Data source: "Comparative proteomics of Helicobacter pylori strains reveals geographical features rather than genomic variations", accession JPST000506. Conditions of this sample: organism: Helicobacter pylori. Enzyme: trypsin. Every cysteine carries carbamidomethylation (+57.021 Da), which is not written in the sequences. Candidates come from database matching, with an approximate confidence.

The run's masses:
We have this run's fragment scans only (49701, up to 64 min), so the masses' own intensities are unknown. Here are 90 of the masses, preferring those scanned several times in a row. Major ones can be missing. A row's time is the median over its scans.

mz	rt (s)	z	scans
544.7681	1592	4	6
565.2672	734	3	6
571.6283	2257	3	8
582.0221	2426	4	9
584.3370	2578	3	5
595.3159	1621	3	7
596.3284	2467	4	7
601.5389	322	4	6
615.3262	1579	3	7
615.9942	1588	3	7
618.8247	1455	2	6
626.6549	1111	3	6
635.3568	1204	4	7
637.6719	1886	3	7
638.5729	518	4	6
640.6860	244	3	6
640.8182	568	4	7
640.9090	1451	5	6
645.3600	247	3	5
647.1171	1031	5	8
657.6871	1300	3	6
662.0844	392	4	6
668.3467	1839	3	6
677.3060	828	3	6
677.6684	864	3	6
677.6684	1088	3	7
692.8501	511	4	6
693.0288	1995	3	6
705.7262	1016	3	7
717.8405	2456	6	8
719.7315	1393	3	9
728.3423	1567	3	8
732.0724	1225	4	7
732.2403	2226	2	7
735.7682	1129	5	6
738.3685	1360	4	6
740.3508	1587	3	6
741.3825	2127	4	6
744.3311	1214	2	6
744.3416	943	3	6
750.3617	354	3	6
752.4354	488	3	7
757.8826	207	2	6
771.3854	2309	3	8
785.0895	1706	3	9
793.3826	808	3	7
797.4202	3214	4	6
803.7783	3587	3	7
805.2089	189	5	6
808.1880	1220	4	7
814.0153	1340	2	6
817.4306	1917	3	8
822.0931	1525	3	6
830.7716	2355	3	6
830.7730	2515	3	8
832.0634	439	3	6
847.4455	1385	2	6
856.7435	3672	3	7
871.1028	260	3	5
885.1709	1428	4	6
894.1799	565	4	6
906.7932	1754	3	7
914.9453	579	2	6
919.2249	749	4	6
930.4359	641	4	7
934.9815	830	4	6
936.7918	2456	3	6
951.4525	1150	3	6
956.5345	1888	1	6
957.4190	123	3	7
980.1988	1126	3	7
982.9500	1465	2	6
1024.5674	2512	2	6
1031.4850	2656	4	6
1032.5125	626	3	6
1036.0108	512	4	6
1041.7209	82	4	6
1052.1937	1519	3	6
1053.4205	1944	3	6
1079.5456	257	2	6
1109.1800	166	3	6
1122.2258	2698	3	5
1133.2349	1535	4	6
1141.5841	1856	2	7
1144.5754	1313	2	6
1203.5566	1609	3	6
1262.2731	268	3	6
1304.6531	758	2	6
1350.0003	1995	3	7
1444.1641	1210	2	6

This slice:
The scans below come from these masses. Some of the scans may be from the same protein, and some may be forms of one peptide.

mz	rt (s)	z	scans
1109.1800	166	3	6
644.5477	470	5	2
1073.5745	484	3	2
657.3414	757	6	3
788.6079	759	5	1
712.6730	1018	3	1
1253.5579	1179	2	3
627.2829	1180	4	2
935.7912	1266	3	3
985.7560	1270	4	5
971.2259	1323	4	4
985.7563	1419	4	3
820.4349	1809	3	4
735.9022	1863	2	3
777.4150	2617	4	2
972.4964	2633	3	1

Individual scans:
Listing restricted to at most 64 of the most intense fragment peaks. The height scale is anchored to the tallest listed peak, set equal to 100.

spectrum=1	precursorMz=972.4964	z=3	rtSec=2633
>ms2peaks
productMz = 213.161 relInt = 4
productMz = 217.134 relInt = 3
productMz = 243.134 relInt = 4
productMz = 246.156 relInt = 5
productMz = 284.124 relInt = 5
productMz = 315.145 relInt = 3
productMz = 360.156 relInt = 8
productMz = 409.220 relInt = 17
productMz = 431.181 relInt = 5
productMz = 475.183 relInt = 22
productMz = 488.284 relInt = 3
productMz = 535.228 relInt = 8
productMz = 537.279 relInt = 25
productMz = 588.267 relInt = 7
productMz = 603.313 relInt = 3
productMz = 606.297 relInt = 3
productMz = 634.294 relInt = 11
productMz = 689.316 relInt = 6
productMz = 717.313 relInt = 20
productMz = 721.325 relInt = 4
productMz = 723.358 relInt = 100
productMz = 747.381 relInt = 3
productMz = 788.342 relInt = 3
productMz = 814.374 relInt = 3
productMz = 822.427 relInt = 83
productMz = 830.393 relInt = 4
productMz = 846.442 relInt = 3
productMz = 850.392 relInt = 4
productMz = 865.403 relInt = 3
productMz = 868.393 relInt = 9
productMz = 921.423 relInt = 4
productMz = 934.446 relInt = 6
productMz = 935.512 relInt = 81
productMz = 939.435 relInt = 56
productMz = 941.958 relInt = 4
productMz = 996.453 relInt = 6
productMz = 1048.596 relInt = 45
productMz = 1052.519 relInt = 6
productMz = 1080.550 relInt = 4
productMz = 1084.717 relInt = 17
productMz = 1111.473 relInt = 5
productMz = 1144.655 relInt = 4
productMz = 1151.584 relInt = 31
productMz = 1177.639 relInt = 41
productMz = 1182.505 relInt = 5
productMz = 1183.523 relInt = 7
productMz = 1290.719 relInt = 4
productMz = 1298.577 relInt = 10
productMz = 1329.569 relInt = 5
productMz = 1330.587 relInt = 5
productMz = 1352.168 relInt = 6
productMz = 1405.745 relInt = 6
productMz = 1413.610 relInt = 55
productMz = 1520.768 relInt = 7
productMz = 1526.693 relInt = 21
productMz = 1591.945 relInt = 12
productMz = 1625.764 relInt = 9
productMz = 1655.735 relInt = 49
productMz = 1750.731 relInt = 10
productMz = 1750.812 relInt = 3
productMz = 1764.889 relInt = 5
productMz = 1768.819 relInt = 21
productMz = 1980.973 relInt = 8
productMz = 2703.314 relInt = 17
Fragment ions:
213.161	b2
243.134	int. LE
246.156	y2
284.124	int. PGE
315.145	int. WQ
360.156	int. PFD
409.220	y3
475.183	int. PFDD
535.228	int. PGEGGH
537.279	y4
588.267	int. PFDDL
717.313	int. PFDDLE
723.358	y5
747.381	b8
822.427	y6
846.442	b9
934.446	b18++
935.512	y7
1048.596	y8
1080.550	b11
1151.584	b12
1177.639	y9
1290.719	y10
1352.168	y24++
1405.745	y11
1520.768	y12
1625.764	b16
1764.889	y14
1980.973	b19
2703.314	y24
Assignment: VLPGEGGHVSFAPFDDLEILVWQYAR (very high)

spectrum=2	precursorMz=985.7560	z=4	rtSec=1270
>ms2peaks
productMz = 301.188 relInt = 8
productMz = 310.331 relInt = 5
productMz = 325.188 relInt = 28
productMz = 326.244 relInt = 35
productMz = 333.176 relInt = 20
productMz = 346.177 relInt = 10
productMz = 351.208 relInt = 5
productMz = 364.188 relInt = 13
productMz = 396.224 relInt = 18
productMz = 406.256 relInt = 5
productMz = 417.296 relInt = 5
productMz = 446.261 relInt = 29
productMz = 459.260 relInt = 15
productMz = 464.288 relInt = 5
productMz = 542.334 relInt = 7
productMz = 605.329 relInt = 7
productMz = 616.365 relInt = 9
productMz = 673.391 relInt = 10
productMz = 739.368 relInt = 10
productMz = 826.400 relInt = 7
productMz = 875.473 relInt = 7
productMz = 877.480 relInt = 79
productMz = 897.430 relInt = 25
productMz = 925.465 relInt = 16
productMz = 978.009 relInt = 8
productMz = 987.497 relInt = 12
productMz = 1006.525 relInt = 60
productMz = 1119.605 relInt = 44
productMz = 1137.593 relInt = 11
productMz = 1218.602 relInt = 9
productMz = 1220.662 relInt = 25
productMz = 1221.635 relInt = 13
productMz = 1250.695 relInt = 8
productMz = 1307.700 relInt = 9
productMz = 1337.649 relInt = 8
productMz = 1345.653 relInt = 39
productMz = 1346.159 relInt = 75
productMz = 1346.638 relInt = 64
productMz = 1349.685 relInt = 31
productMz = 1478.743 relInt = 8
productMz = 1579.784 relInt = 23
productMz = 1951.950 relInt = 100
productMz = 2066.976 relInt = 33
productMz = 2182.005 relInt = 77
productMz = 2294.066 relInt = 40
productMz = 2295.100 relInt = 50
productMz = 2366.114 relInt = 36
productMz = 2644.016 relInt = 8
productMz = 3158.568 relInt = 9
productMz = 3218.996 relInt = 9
Fragment ions:
325.188	int. LPN
326.244	b3
396.224	int. PNLA
875.473	b8
897.430	y23+++
1119.605	b10-H2O
1250.695	b11
1345.653	y23++
1346.159	y23++ isotope
1579.784	y12
1951.950	y16
2066.976	y17
2182.005	y18
2295.100	y19
2366.114	y20
Assignment: LVIVSFTDYVLPNLALN[+0.9840]DGSLDANYFQHRPYLDR (moderate)

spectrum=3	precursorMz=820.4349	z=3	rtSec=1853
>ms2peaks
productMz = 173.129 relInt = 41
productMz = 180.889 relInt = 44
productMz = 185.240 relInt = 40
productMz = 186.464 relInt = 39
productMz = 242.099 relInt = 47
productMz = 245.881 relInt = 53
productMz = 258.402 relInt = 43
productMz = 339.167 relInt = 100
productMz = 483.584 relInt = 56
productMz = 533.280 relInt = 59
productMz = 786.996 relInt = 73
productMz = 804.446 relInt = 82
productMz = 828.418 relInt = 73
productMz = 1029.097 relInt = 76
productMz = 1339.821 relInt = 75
Fragment ions: none
Assignment: not identified

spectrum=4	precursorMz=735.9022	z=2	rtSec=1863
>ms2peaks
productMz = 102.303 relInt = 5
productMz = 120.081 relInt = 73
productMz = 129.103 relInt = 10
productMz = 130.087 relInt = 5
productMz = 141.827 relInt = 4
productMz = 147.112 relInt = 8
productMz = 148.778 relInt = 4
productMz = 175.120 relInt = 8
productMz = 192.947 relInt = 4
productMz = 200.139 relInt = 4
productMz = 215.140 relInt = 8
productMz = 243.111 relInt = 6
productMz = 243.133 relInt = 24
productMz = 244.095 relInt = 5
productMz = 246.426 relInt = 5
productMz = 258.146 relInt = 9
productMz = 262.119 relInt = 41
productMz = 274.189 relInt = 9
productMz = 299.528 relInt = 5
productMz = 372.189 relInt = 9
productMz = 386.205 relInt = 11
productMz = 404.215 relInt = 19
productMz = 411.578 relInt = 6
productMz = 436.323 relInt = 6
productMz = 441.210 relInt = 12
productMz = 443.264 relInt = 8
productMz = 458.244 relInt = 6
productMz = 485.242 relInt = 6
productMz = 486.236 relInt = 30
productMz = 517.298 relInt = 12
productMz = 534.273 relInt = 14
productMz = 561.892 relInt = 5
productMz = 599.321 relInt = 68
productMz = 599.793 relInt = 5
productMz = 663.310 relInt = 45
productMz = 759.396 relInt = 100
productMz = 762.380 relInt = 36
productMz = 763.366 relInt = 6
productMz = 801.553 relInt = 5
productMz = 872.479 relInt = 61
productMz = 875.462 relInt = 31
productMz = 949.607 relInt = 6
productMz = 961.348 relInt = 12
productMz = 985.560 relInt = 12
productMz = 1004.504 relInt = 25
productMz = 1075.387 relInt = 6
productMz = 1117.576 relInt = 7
Fragment ions:
120.081	immonium F
129.103	y1-H2O
130.087	y1-NH3
147.112	y1
215.140	int. LE-CO
243.133	int. LE
258.146	y2-NH3
262.119	int. FN
372.189	b3
386.205	y3-H2O
404.215	y3
486.236	b4
517.298	y4
599.321	b5
759.396	y6
872.479	y7
985.560	y8
Assignment: [-17.0265]-QLFNLINQLEQK (very high)

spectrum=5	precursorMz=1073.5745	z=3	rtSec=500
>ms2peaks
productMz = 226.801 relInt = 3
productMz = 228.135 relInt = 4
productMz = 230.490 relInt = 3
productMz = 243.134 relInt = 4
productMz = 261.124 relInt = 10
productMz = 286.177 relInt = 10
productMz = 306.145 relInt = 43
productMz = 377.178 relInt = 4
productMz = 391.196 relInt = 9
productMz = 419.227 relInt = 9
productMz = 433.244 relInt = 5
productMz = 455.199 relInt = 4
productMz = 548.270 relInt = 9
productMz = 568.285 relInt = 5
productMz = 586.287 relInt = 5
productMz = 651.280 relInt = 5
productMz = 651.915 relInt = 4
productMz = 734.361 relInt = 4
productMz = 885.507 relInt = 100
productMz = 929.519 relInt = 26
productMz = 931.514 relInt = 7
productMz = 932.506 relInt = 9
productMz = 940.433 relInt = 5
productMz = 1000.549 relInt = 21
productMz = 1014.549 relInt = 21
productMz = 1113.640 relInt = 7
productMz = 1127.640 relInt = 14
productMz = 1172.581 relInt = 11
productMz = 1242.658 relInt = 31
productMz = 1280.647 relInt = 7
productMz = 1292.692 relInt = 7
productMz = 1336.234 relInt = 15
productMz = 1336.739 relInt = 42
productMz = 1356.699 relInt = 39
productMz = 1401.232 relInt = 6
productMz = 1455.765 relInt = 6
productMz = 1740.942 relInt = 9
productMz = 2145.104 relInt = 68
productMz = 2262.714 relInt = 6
Fragment ions:
243.134	int. LE
306.145	b3
419.227	b4
433.244	y4
548.270	b5
885.507	y8
932.506	b17++
1014.549	y9
1127.640	y10
1242.658	y11
1336.234	y24++
1336.739	y24++ isotope
1740.942	y16
Assignment: SAFLEPISVHFHIGSQLLDLEPIIEASQK (high)

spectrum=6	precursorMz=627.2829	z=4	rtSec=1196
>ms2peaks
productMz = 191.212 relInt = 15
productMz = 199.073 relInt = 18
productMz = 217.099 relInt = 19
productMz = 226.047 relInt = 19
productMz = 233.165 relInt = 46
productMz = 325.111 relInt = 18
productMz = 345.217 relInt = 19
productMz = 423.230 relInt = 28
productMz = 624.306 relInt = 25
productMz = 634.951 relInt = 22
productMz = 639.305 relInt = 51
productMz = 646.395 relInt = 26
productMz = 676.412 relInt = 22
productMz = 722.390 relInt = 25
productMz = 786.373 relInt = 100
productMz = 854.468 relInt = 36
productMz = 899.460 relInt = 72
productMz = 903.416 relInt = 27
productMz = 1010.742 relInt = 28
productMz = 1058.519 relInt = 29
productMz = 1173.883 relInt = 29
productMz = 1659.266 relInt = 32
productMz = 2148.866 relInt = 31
Fragment ions:
423.230	y3
639.305	y5
786.373	y6
899.460	y7
Assignment: DNTPGCTLEAQDFSALFSEFEK (low)

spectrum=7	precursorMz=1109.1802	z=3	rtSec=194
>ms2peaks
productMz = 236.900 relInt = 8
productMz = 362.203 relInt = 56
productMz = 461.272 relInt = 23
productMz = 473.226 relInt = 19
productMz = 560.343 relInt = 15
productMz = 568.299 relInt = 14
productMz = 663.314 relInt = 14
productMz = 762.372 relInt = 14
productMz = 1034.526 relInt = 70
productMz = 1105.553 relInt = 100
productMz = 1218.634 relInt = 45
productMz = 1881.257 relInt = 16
Fragment ions:
362.203	y3
461.272	y4
473.226	b4
560.343	y5
568.299	b5-H2O
1034.526	y9
1105.553	y10
1218.634	y11
Assignment: TLEEIGLDWHTNDDMSSYIADEMVVVSQK (high)

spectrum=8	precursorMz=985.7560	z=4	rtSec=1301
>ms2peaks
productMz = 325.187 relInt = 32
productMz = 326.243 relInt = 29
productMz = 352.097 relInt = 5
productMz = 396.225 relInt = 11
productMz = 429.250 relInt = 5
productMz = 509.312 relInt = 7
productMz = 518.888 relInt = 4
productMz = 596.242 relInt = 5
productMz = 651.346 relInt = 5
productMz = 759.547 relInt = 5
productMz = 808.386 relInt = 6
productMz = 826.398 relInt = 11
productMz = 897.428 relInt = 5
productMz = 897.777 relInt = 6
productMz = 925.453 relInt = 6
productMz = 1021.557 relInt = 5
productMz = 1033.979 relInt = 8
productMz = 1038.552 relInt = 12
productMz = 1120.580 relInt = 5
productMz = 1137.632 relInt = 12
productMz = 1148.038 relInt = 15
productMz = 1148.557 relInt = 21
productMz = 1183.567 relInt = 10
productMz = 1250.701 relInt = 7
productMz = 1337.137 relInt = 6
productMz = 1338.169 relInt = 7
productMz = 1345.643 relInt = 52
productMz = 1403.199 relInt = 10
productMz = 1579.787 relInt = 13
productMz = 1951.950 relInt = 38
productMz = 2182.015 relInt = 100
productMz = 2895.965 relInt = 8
Fragment ions:
325.187	int. LPN
326.243	b3
396.225	int. PNLA
509.312	int. PNLAL
897.428	y23+++
1033.979	y17++
1038.552	b9
1137.632	b10
1148.038	y19++
1183.567	y20++
1250.701	b11
1337.137	y23-NH3++
1345.643	y23++
1579.787	y12
1951.950	y16
2182.015	y18
Assignment: LVIVSFTDYVLPNLALN[+0.9840]DGSLDANYFQHRPYLDR (high)

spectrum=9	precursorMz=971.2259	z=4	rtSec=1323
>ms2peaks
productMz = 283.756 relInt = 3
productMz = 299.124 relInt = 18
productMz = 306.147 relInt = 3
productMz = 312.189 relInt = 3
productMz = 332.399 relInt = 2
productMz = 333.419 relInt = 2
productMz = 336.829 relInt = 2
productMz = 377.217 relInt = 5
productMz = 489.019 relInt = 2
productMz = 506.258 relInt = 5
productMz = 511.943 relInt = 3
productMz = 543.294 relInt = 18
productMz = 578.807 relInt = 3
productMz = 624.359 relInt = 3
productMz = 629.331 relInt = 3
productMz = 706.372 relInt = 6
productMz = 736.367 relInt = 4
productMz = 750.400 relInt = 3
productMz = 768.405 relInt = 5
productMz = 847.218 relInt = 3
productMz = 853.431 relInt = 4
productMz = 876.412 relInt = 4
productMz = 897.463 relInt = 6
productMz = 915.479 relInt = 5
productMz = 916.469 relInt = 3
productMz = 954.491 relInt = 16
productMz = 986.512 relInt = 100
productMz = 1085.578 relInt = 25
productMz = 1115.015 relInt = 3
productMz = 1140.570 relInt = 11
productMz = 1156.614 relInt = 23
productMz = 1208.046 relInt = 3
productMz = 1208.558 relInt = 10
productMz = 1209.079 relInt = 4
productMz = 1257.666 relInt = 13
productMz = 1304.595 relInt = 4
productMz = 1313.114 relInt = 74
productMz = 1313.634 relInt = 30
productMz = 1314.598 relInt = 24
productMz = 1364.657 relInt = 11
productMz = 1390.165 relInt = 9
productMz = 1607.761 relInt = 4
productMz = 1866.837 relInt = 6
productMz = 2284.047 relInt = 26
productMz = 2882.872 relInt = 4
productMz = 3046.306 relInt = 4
Fragment ions:
306.147	int. SFA
377.217	y3
506.258	y4
543.294	b10++
578.807	b11++
624.359	b5
629.331	b12++
706.372	y6
750.400	b7-H2O
768.405	b7
897.463	b8-H2O
915.479	b8
954.491	y8
986.512	b9
1085.578	b10
1140.570	y9
1156.614	b11
1208.046	y20++
1257.666	b12
1304.595	y22-NH3++
1313.114	y22++
1390.165	y24-H2O++
2284.047	y19
Assignment: LHPIYGSFAVATPIMGDFVQMTNNHWTFSIETTR (high)

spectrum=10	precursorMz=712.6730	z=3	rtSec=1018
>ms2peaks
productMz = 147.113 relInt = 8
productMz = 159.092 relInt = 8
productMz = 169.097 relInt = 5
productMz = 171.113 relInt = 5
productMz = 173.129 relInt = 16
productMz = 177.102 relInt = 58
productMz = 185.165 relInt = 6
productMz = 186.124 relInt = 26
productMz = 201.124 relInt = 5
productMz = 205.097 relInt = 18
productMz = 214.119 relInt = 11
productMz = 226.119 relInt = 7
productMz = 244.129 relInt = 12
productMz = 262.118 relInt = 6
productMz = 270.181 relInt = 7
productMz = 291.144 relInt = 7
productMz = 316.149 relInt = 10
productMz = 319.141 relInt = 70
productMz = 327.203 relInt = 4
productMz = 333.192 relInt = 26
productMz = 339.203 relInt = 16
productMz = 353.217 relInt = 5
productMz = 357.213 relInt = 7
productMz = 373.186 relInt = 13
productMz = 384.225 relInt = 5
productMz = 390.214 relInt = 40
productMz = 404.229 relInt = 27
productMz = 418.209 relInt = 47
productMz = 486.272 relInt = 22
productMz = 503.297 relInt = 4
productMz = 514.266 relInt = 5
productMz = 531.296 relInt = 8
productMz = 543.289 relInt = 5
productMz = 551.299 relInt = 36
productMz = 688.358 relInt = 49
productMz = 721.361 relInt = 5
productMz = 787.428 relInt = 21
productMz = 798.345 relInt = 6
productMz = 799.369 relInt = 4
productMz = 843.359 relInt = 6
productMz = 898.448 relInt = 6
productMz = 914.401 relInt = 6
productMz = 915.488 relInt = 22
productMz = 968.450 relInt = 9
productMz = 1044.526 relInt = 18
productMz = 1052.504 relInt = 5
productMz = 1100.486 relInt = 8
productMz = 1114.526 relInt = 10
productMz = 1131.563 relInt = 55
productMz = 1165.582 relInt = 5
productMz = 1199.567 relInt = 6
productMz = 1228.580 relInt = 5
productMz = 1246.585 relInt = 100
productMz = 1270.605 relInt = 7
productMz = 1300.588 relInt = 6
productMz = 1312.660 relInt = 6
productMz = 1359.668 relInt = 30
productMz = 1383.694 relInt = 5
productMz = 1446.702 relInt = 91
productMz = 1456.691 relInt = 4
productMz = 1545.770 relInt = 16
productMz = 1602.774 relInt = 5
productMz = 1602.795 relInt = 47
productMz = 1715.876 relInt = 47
Fragment ions: none
Assignment: not identified
Several fragments fit a peptide of similar m/z: GFNVIGVSIDSEQVHFAWK, charge 3, m/z 711.70; its peaks: y1 147.113, b2 205.097, b3 319.141, y2 333.192, y3 404.229, b4 418.209, b5 531.296, y4 551.299, y5 688.358, y6 787.428, y7 915.488, y8 1044.526, y9 1131.563, y10 1246.585, y11 1359.668, y12 1446.702, y13 1545.770, y14 1602.795, y15 1715.876

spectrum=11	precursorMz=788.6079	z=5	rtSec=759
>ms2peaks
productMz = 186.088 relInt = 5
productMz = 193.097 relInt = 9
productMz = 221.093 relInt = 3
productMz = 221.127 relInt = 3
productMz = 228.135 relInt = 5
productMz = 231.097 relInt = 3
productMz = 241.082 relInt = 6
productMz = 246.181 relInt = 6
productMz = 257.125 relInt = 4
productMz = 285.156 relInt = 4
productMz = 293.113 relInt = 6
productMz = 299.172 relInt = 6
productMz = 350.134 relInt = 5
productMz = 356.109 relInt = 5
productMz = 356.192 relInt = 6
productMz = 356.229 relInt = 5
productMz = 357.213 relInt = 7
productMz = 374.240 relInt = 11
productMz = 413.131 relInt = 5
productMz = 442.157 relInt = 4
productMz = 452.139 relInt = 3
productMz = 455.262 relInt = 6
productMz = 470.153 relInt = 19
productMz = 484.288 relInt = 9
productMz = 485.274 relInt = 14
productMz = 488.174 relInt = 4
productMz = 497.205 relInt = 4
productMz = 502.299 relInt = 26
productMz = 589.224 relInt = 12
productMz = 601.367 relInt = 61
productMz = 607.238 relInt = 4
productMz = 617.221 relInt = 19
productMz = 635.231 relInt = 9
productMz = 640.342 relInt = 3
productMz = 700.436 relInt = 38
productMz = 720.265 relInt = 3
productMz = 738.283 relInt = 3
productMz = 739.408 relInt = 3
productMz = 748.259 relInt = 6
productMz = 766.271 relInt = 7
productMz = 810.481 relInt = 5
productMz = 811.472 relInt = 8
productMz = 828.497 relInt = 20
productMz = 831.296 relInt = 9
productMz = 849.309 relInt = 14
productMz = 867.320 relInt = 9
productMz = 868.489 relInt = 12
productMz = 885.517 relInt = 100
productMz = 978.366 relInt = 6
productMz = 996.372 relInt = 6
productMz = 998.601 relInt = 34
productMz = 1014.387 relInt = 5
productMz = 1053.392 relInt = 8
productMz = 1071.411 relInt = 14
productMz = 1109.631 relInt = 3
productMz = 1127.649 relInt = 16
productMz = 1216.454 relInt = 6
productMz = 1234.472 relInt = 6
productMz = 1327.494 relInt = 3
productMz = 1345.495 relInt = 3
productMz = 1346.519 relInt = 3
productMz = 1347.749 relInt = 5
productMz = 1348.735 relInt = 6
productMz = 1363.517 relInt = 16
Fragment ions:
1347.749	b12
Assignment: LVIVSFTDYVLPNLALNDGSLDANYFQHRPYLDR (low)

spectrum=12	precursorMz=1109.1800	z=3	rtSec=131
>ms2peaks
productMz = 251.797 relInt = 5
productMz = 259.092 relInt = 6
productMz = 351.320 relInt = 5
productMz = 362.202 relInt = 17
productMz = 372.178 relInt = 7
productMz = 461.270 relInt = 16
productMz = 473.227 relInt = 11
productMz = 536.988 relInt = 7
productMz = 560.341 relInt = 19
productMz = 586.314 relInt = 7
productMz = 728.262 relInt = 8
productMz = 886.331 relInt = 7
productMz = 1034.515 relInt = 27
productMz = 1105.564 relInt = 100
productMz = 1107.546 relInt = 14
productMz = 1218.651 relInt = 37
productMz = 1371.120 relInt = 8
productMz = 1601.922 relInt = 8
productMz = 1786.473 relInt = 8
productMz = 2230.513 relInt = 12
The same precursor as scan 7. Recurring here: that scan's b4, y3, y4, y5, y9, y10 and y11.
Fragment ions:
259.092	int. EE
362.202	y3
372.178	int. LEE
461.270	y4
473.227	b4
560.341	y5
586.314	b5
1034.515	y9
1105.564	y10
1218.651	y11
Assignment: TLEEIGLDWHTNDDMSSYIADEMVVVSQK (high)

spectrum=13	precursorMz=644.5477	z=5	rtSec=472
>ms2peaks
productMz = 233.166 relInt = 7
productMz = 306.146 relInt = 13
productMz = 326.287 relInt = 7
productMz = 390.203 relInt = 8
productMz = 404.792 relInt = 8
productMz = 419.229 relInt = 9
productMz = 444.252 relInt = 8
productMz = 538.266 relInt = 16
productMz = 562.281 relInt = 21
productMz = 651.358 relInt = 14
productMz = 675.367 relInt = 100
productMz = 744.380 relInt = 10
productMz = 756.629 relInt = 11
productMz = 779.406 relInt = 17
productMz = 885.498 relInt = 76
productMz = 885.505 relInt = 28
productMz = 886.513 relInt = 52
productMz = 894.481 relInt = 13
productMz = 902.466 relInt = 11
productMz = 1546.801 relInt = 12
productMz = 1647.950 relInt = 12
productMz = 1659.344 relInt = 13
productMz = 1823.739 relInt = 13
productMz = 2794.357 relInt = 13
The same neutral mass as scan 5, at another charge and at about the same time. The peaks in common include that scan's b3, b4 and y8.
Fragment ions:
306.146	b3
390.203	int. FLE
419.229	b4
562.281	y5
675.367	y6
885.505	y8
Assignment: SAFLEPISVHFHIGSQLLDLEPIIEASQK (low)

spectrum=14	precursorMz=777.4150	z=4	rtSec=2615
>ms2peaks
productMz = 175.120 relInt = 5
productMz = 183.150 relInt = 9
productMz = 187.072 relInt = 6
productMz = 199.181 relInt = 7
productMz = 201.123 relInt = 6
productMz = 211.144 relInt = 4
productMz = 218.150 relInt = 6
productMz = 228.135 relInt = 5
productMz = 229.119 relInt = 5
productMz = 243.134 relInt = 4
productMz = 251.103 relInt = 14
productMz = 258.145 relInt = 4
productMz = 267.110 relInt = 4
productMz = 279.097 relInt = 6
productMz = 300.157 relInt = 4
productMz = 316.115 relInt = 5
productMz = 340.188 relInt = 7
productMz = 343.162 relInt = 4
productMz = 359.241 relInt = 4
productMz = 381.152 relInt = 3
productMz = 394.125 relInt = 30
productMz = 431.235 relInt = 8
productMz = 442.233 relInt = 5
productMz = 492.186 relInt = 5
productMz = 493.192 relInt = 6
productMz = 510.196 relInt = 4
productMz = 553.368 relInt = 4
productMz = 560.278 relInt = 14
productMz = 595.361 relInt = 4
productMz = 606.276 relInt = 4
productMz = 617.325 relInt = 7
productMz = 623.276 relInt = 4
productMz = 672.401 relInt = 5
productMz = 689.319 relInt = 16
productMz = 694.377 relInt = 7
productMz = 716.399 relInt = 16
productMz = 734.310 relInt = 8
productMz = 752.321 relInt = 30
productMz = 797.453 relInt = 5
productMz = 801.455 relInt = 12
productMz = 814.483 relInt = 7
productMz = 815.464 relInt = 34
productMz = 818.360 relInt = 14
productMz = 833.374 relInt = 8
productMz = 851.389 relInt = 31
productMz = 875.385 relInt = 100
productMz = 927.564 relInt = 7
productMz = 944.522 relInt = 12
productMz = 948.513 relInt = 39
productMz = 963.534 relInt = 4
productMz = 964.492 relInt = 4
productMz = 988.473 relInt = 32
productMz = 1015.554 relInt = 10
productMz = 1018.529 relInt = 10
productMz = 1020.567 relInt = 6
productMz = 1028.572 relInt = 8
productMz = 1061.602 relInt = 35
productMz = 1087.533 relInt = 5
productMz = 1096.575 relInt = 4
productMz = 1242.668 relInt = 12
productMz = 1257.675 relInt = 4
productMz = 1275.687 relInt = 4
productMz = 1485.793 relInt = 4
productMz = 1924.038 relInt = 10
Fragment ions:
199.181	a2
553.368	b5
797.453	b7-H2O
815.464	b7
1028.572	y10
1087.533	y21-H2O++
1096.575	y21++
Assignment: LLVINDFVAQAYAISAMQENDLAQIGGIK picked at isotope +1 (very low)

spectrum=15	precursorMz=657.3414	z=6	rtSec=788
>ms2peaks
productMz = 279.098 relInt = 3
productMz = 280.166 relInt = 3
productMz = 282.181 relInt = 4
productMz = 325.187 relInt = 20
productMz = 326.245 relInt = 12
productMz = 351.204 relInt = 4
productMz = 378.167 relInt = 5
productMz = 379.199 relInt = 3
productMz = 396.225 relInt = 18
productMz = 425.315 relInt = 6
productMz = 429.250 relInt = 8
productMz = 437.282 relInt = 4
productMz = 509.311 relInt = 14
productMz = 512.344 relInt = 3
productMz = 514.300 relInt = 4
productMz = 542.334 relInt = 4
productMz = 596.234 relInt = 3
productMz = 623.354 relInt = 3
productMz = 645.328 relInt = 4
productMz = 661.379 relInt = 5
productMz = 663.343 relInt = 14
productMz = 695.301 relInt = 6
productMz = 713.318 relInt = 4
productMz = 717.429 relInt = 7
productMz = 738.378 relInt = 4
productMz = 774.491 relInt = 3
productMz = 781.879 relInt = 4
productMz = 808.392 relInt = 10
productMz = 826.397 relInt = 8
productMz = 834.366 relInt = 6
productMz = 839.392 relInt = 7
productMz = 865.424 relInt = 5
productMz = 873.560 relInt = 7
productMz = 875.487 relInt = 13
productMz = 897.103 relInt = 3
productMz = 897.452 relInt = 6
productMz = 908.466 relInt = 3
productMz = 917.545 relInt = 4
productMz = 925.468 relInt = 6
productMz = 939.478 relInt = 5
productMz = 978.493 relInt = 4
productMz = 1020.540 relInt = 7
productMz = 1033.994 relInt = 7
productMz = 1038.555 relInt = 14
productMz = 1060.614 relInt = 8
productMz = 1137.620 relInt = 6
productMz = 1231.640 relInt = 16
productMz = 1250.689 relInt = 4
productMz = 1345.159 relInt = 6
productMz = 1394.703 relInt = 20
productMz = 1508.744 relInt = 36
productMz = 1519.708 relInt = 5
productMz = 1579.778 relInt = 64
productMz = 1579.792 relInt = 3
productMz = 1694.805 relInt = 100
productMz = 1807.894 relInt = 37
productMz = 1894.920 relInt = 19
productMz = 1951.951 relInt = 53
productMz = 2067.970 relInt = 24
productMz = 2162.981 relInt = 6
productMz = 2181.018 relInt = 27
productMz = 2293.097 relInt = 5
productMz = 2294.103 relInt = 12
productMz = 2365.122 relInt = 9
Relative to scan 8, the neutral mass is about 0.99 Da lighter. Recurring here: scan 8's b3, b9, b10, b11, y12, y16 and y17++. Shifted by that mass, divided by the ion's charge: scan 8's y18 to 2181.018, y23++ to 1345.159, y23+++ to 897.103.
Fragment ions:
279.098	int. DY
325.187	int. LPN
326.245	b3
378.167	int. DYV
396.225	int. PNLA
425.315	b4
509.311	int. PNLAL
512.344	b5
623.354	int. PNLALN
645.328	y5-H2O
663.343	y5
781.879	y12-NH3++
839.392	y13-NH3++
875.487	b8
897.103	y23+++
939.478	y7-NH3
1020.540	b9-H2O
1033.994	y17++
1038.555	b9
1137.620	b10
1231.640	y9
1250.689	b11
1345.159	y23++
1394.703	y10
1508.744	y11
1579.778	y12
1694.805	y13
1807.894	y14
1894.920	y15
1951.951	y16
2162.981	y18-H2O
2181.018	y18
2294.103	y19
2365.122	y20
Assignment: LVIVSFTDYVLPNLALNDGSLDANYFQHRPYLDR (very high)

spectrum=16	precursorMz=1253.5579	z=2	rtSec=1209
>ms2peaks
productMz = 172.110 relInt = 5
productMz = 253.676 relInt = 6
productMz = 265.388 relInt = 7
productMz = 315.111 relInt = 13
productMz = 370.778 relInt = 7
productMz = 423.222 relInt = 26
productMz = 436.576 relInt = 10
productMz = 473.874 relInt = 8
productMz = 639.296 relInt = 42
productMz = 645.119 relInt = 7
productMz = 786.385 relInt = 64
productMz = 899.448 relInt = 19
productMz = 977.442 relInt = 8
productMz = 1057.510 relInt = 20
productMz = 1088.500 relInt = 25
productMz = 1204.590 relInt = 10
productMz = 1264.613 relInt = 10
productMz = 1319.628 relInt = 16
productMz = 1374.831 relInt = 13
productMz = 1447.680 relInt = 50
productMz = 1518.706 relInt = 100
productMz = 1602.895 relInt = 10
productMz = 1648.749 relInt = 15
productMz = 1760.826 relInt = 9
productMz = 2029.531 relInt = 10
Fragment ions:
315.111	int. PGC
423.222	y3
639.296	y5
899.448	y7
1057.510	y9
1088.500	y19++
1204.590	y10
1319.628	y11
1447.680	y12
1518.706	y13
1760.826	y15
Assignment: DNTPGCTLEAQDFSALFSEFEK (high)

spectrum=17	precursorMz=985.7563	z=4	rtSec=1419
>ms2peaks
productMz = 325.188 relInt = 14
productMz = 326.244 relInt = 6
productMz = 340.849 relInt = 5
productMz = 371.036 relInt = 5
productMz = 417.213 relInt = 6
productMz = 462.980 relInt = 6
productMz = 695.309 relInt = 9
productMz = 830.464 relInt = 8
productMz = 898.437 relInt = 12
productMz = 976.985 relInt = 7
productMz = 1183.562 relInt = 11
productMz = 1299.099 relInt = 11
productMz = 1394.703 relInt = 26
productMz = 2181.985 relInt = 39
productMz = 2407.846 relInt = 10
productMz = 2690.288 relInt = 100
Fragment ions:
325.188	int. LPN
326.244	b3
976.985	y16++
1183.562	y20++
1394.703	y10
2181.985	y18
2690.288	y23
Assignment: LVIVSFTDYVLPNLALNDGSLDAN[+0.9840]YFQHRPYLDR (very low) / LVIVSFTDYVLPNLALN[+0.9840]DGSLDANYFQHRPYLDR (very low)
The fragments leave the site open.

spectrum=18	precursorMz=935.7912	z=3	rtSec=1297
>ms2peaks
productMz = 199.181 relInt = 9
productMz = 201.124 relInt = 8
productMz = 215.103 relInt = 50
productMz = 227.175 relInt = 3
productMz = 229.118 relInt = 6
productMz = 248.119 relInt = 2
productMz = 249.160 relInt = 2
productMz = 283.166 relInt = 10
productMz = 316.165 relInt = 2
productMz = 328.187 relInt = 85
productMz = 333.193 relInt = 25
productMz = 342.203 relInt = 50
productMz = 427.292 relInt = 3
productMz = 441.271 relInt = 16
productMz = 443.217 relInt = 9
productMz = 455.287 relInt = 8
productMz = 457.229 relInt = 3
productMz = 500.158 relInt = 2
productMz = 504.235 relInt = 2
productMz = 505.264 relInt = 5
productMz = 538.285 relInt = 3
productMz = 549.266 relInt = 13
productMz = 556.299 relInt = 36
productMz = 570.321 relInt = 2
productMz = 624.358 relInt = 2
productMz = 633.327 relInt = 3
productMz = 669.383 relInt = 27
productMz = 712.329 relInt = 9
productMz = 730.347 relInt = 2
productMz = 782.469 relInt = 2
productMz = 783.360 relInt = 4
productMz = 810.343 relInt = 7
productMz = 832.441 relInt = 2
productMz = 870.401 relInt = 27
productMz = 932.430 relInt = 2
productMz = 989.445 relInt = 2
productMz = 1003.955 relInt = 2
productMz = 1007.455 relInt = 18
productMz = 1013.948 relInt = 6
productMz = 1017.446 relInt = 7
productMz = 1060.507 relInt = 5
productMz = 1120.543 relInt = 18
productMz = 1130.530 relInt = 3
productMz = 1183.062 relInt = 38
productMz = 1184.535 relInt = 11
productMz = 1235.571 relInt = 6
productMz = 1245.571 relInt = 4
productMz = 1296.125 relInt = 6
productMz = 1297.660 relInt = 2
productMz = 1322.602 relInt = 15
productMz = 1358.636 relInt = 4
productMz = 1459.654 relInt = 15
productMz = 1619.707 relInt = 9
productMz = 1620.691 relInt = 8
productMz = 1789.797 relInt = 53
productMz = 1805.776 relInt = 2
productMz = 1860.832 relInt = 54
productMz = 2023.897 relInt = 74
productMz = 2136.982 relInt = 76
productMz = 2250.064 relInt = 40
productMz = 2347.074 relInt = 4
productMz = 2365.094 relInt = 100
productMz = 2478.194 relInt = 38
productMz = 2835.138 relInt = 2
Fragment ions:
199.181	int. LI-CO
201.124	int. ID-CO
215.103	b2
227.175	int. LI
229.118	int. ID
316.165	y2-NH3
328.187	b3
333.193	y2
342.203	int. LID
441.271	b4
455.287	int. LIDI
500.158	int. CHSD
504.235	y8++
505.264	int. DILY
538.285	b5-H2O
549.266	y4
556.299	b5
669.383	b6
712.329	y5
782.469	b7
783.360	y6
810.343	y13++
870.401	y7
989.445	y8-H2O
1007.455	y8
1120.543	y9
1183.062	y20++
1235.571	y10
1296.125	y22++
1322.602	y11
1459.654	y12
1619.707	y13
1789.797	y15
1860.832	y16
2023.897	y17
2136.982	y18
2250.064	y19
2347.074	y20-H2O
2365.094	y20
2478.194	y21
Assignment: DVLIDILYAGICHSDIHSAYSEWK (very high)

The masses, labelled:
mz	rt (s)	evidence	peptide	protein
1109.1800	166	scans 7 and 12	TLEEIGLDWHTNDDMSSYIADEMVVVSQK	ygiC
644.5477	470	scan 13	SAFLEPISVHFHIGSQLLDLEPIIEASQK (uncertain)	a variant or close relative of lysA, if the peptide is right
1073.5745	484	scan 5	SAFLEPISVHFHIGSQLLDLEPIIEASQK	a variant or close relative of lysA
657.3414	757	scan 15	LVIVSFTDYVLPNLALNDGSLDANYFQHRPYLDR	Lipoprotein (A0AAC8N3Q8)
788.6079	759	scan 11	LVIVSFTDYVLPNLALNDGSLDANYFQHRPYLDR (uncertain)	Lipoprotein (A0AAC8N3Q8), if the peptide is right
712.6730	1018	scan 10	not assigned	-
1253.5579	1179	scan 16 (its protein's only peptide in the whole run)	DNTPGCTLEAQDFSALFSEFEK	a variant or close relative of bcp (rests on one peptide)
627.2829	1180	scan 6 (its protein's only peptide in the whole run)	DNTPGCTLEAQDFSALFSEFEK (uncertain)	a variant or close relative of bcp, if the peptide is right (rests on one peptide)
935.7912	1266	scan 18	DVLIDILYAGICHSDIHSAYSEWK	NAD(P)-dependent alcohol dehydrogenase (A0AB74KLY0)
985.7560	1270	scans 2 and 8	LVIVSFTDYVLPNLALN[+0.9840]DGSLDANYFQHRPYLDR	Lipoprotein (A0AAC8N3Q8)
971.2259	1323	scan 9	LHPIYGSFAVATPIMGDFVQMTNNHWTFSIETTR	glk
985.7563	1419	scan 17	LVIVSFTDYVLPNLALNDGSLDAN[+0.9840]YFQHRPYLDR (only a guess)	Lipoprotein (A0AAC8N3Q8), if the peptide is right
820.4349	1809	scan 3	not assigned	-
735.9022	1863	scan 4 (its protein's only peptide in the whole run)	[-17.0265]-QLFNLINQLEQK	Uncharacterized protein (A0ABD6QXL6) (rests on one peptide)
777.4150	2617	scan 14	LLVINDFVAQAYAISAMQENDLAQIGGIK picked at isotope +1 (only a guess)	glk, if the peptide is right
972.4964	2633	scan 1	VLPGEGGHVSFAPFDDLEILVWQYAR	glk

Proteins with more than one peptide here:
- Scans 1 and 9: 2 peptides of Glucokinase (glk, O25731). These scans cover residues 61-94 and 161-186 of its 336 residues. Scan 14 may belong here too.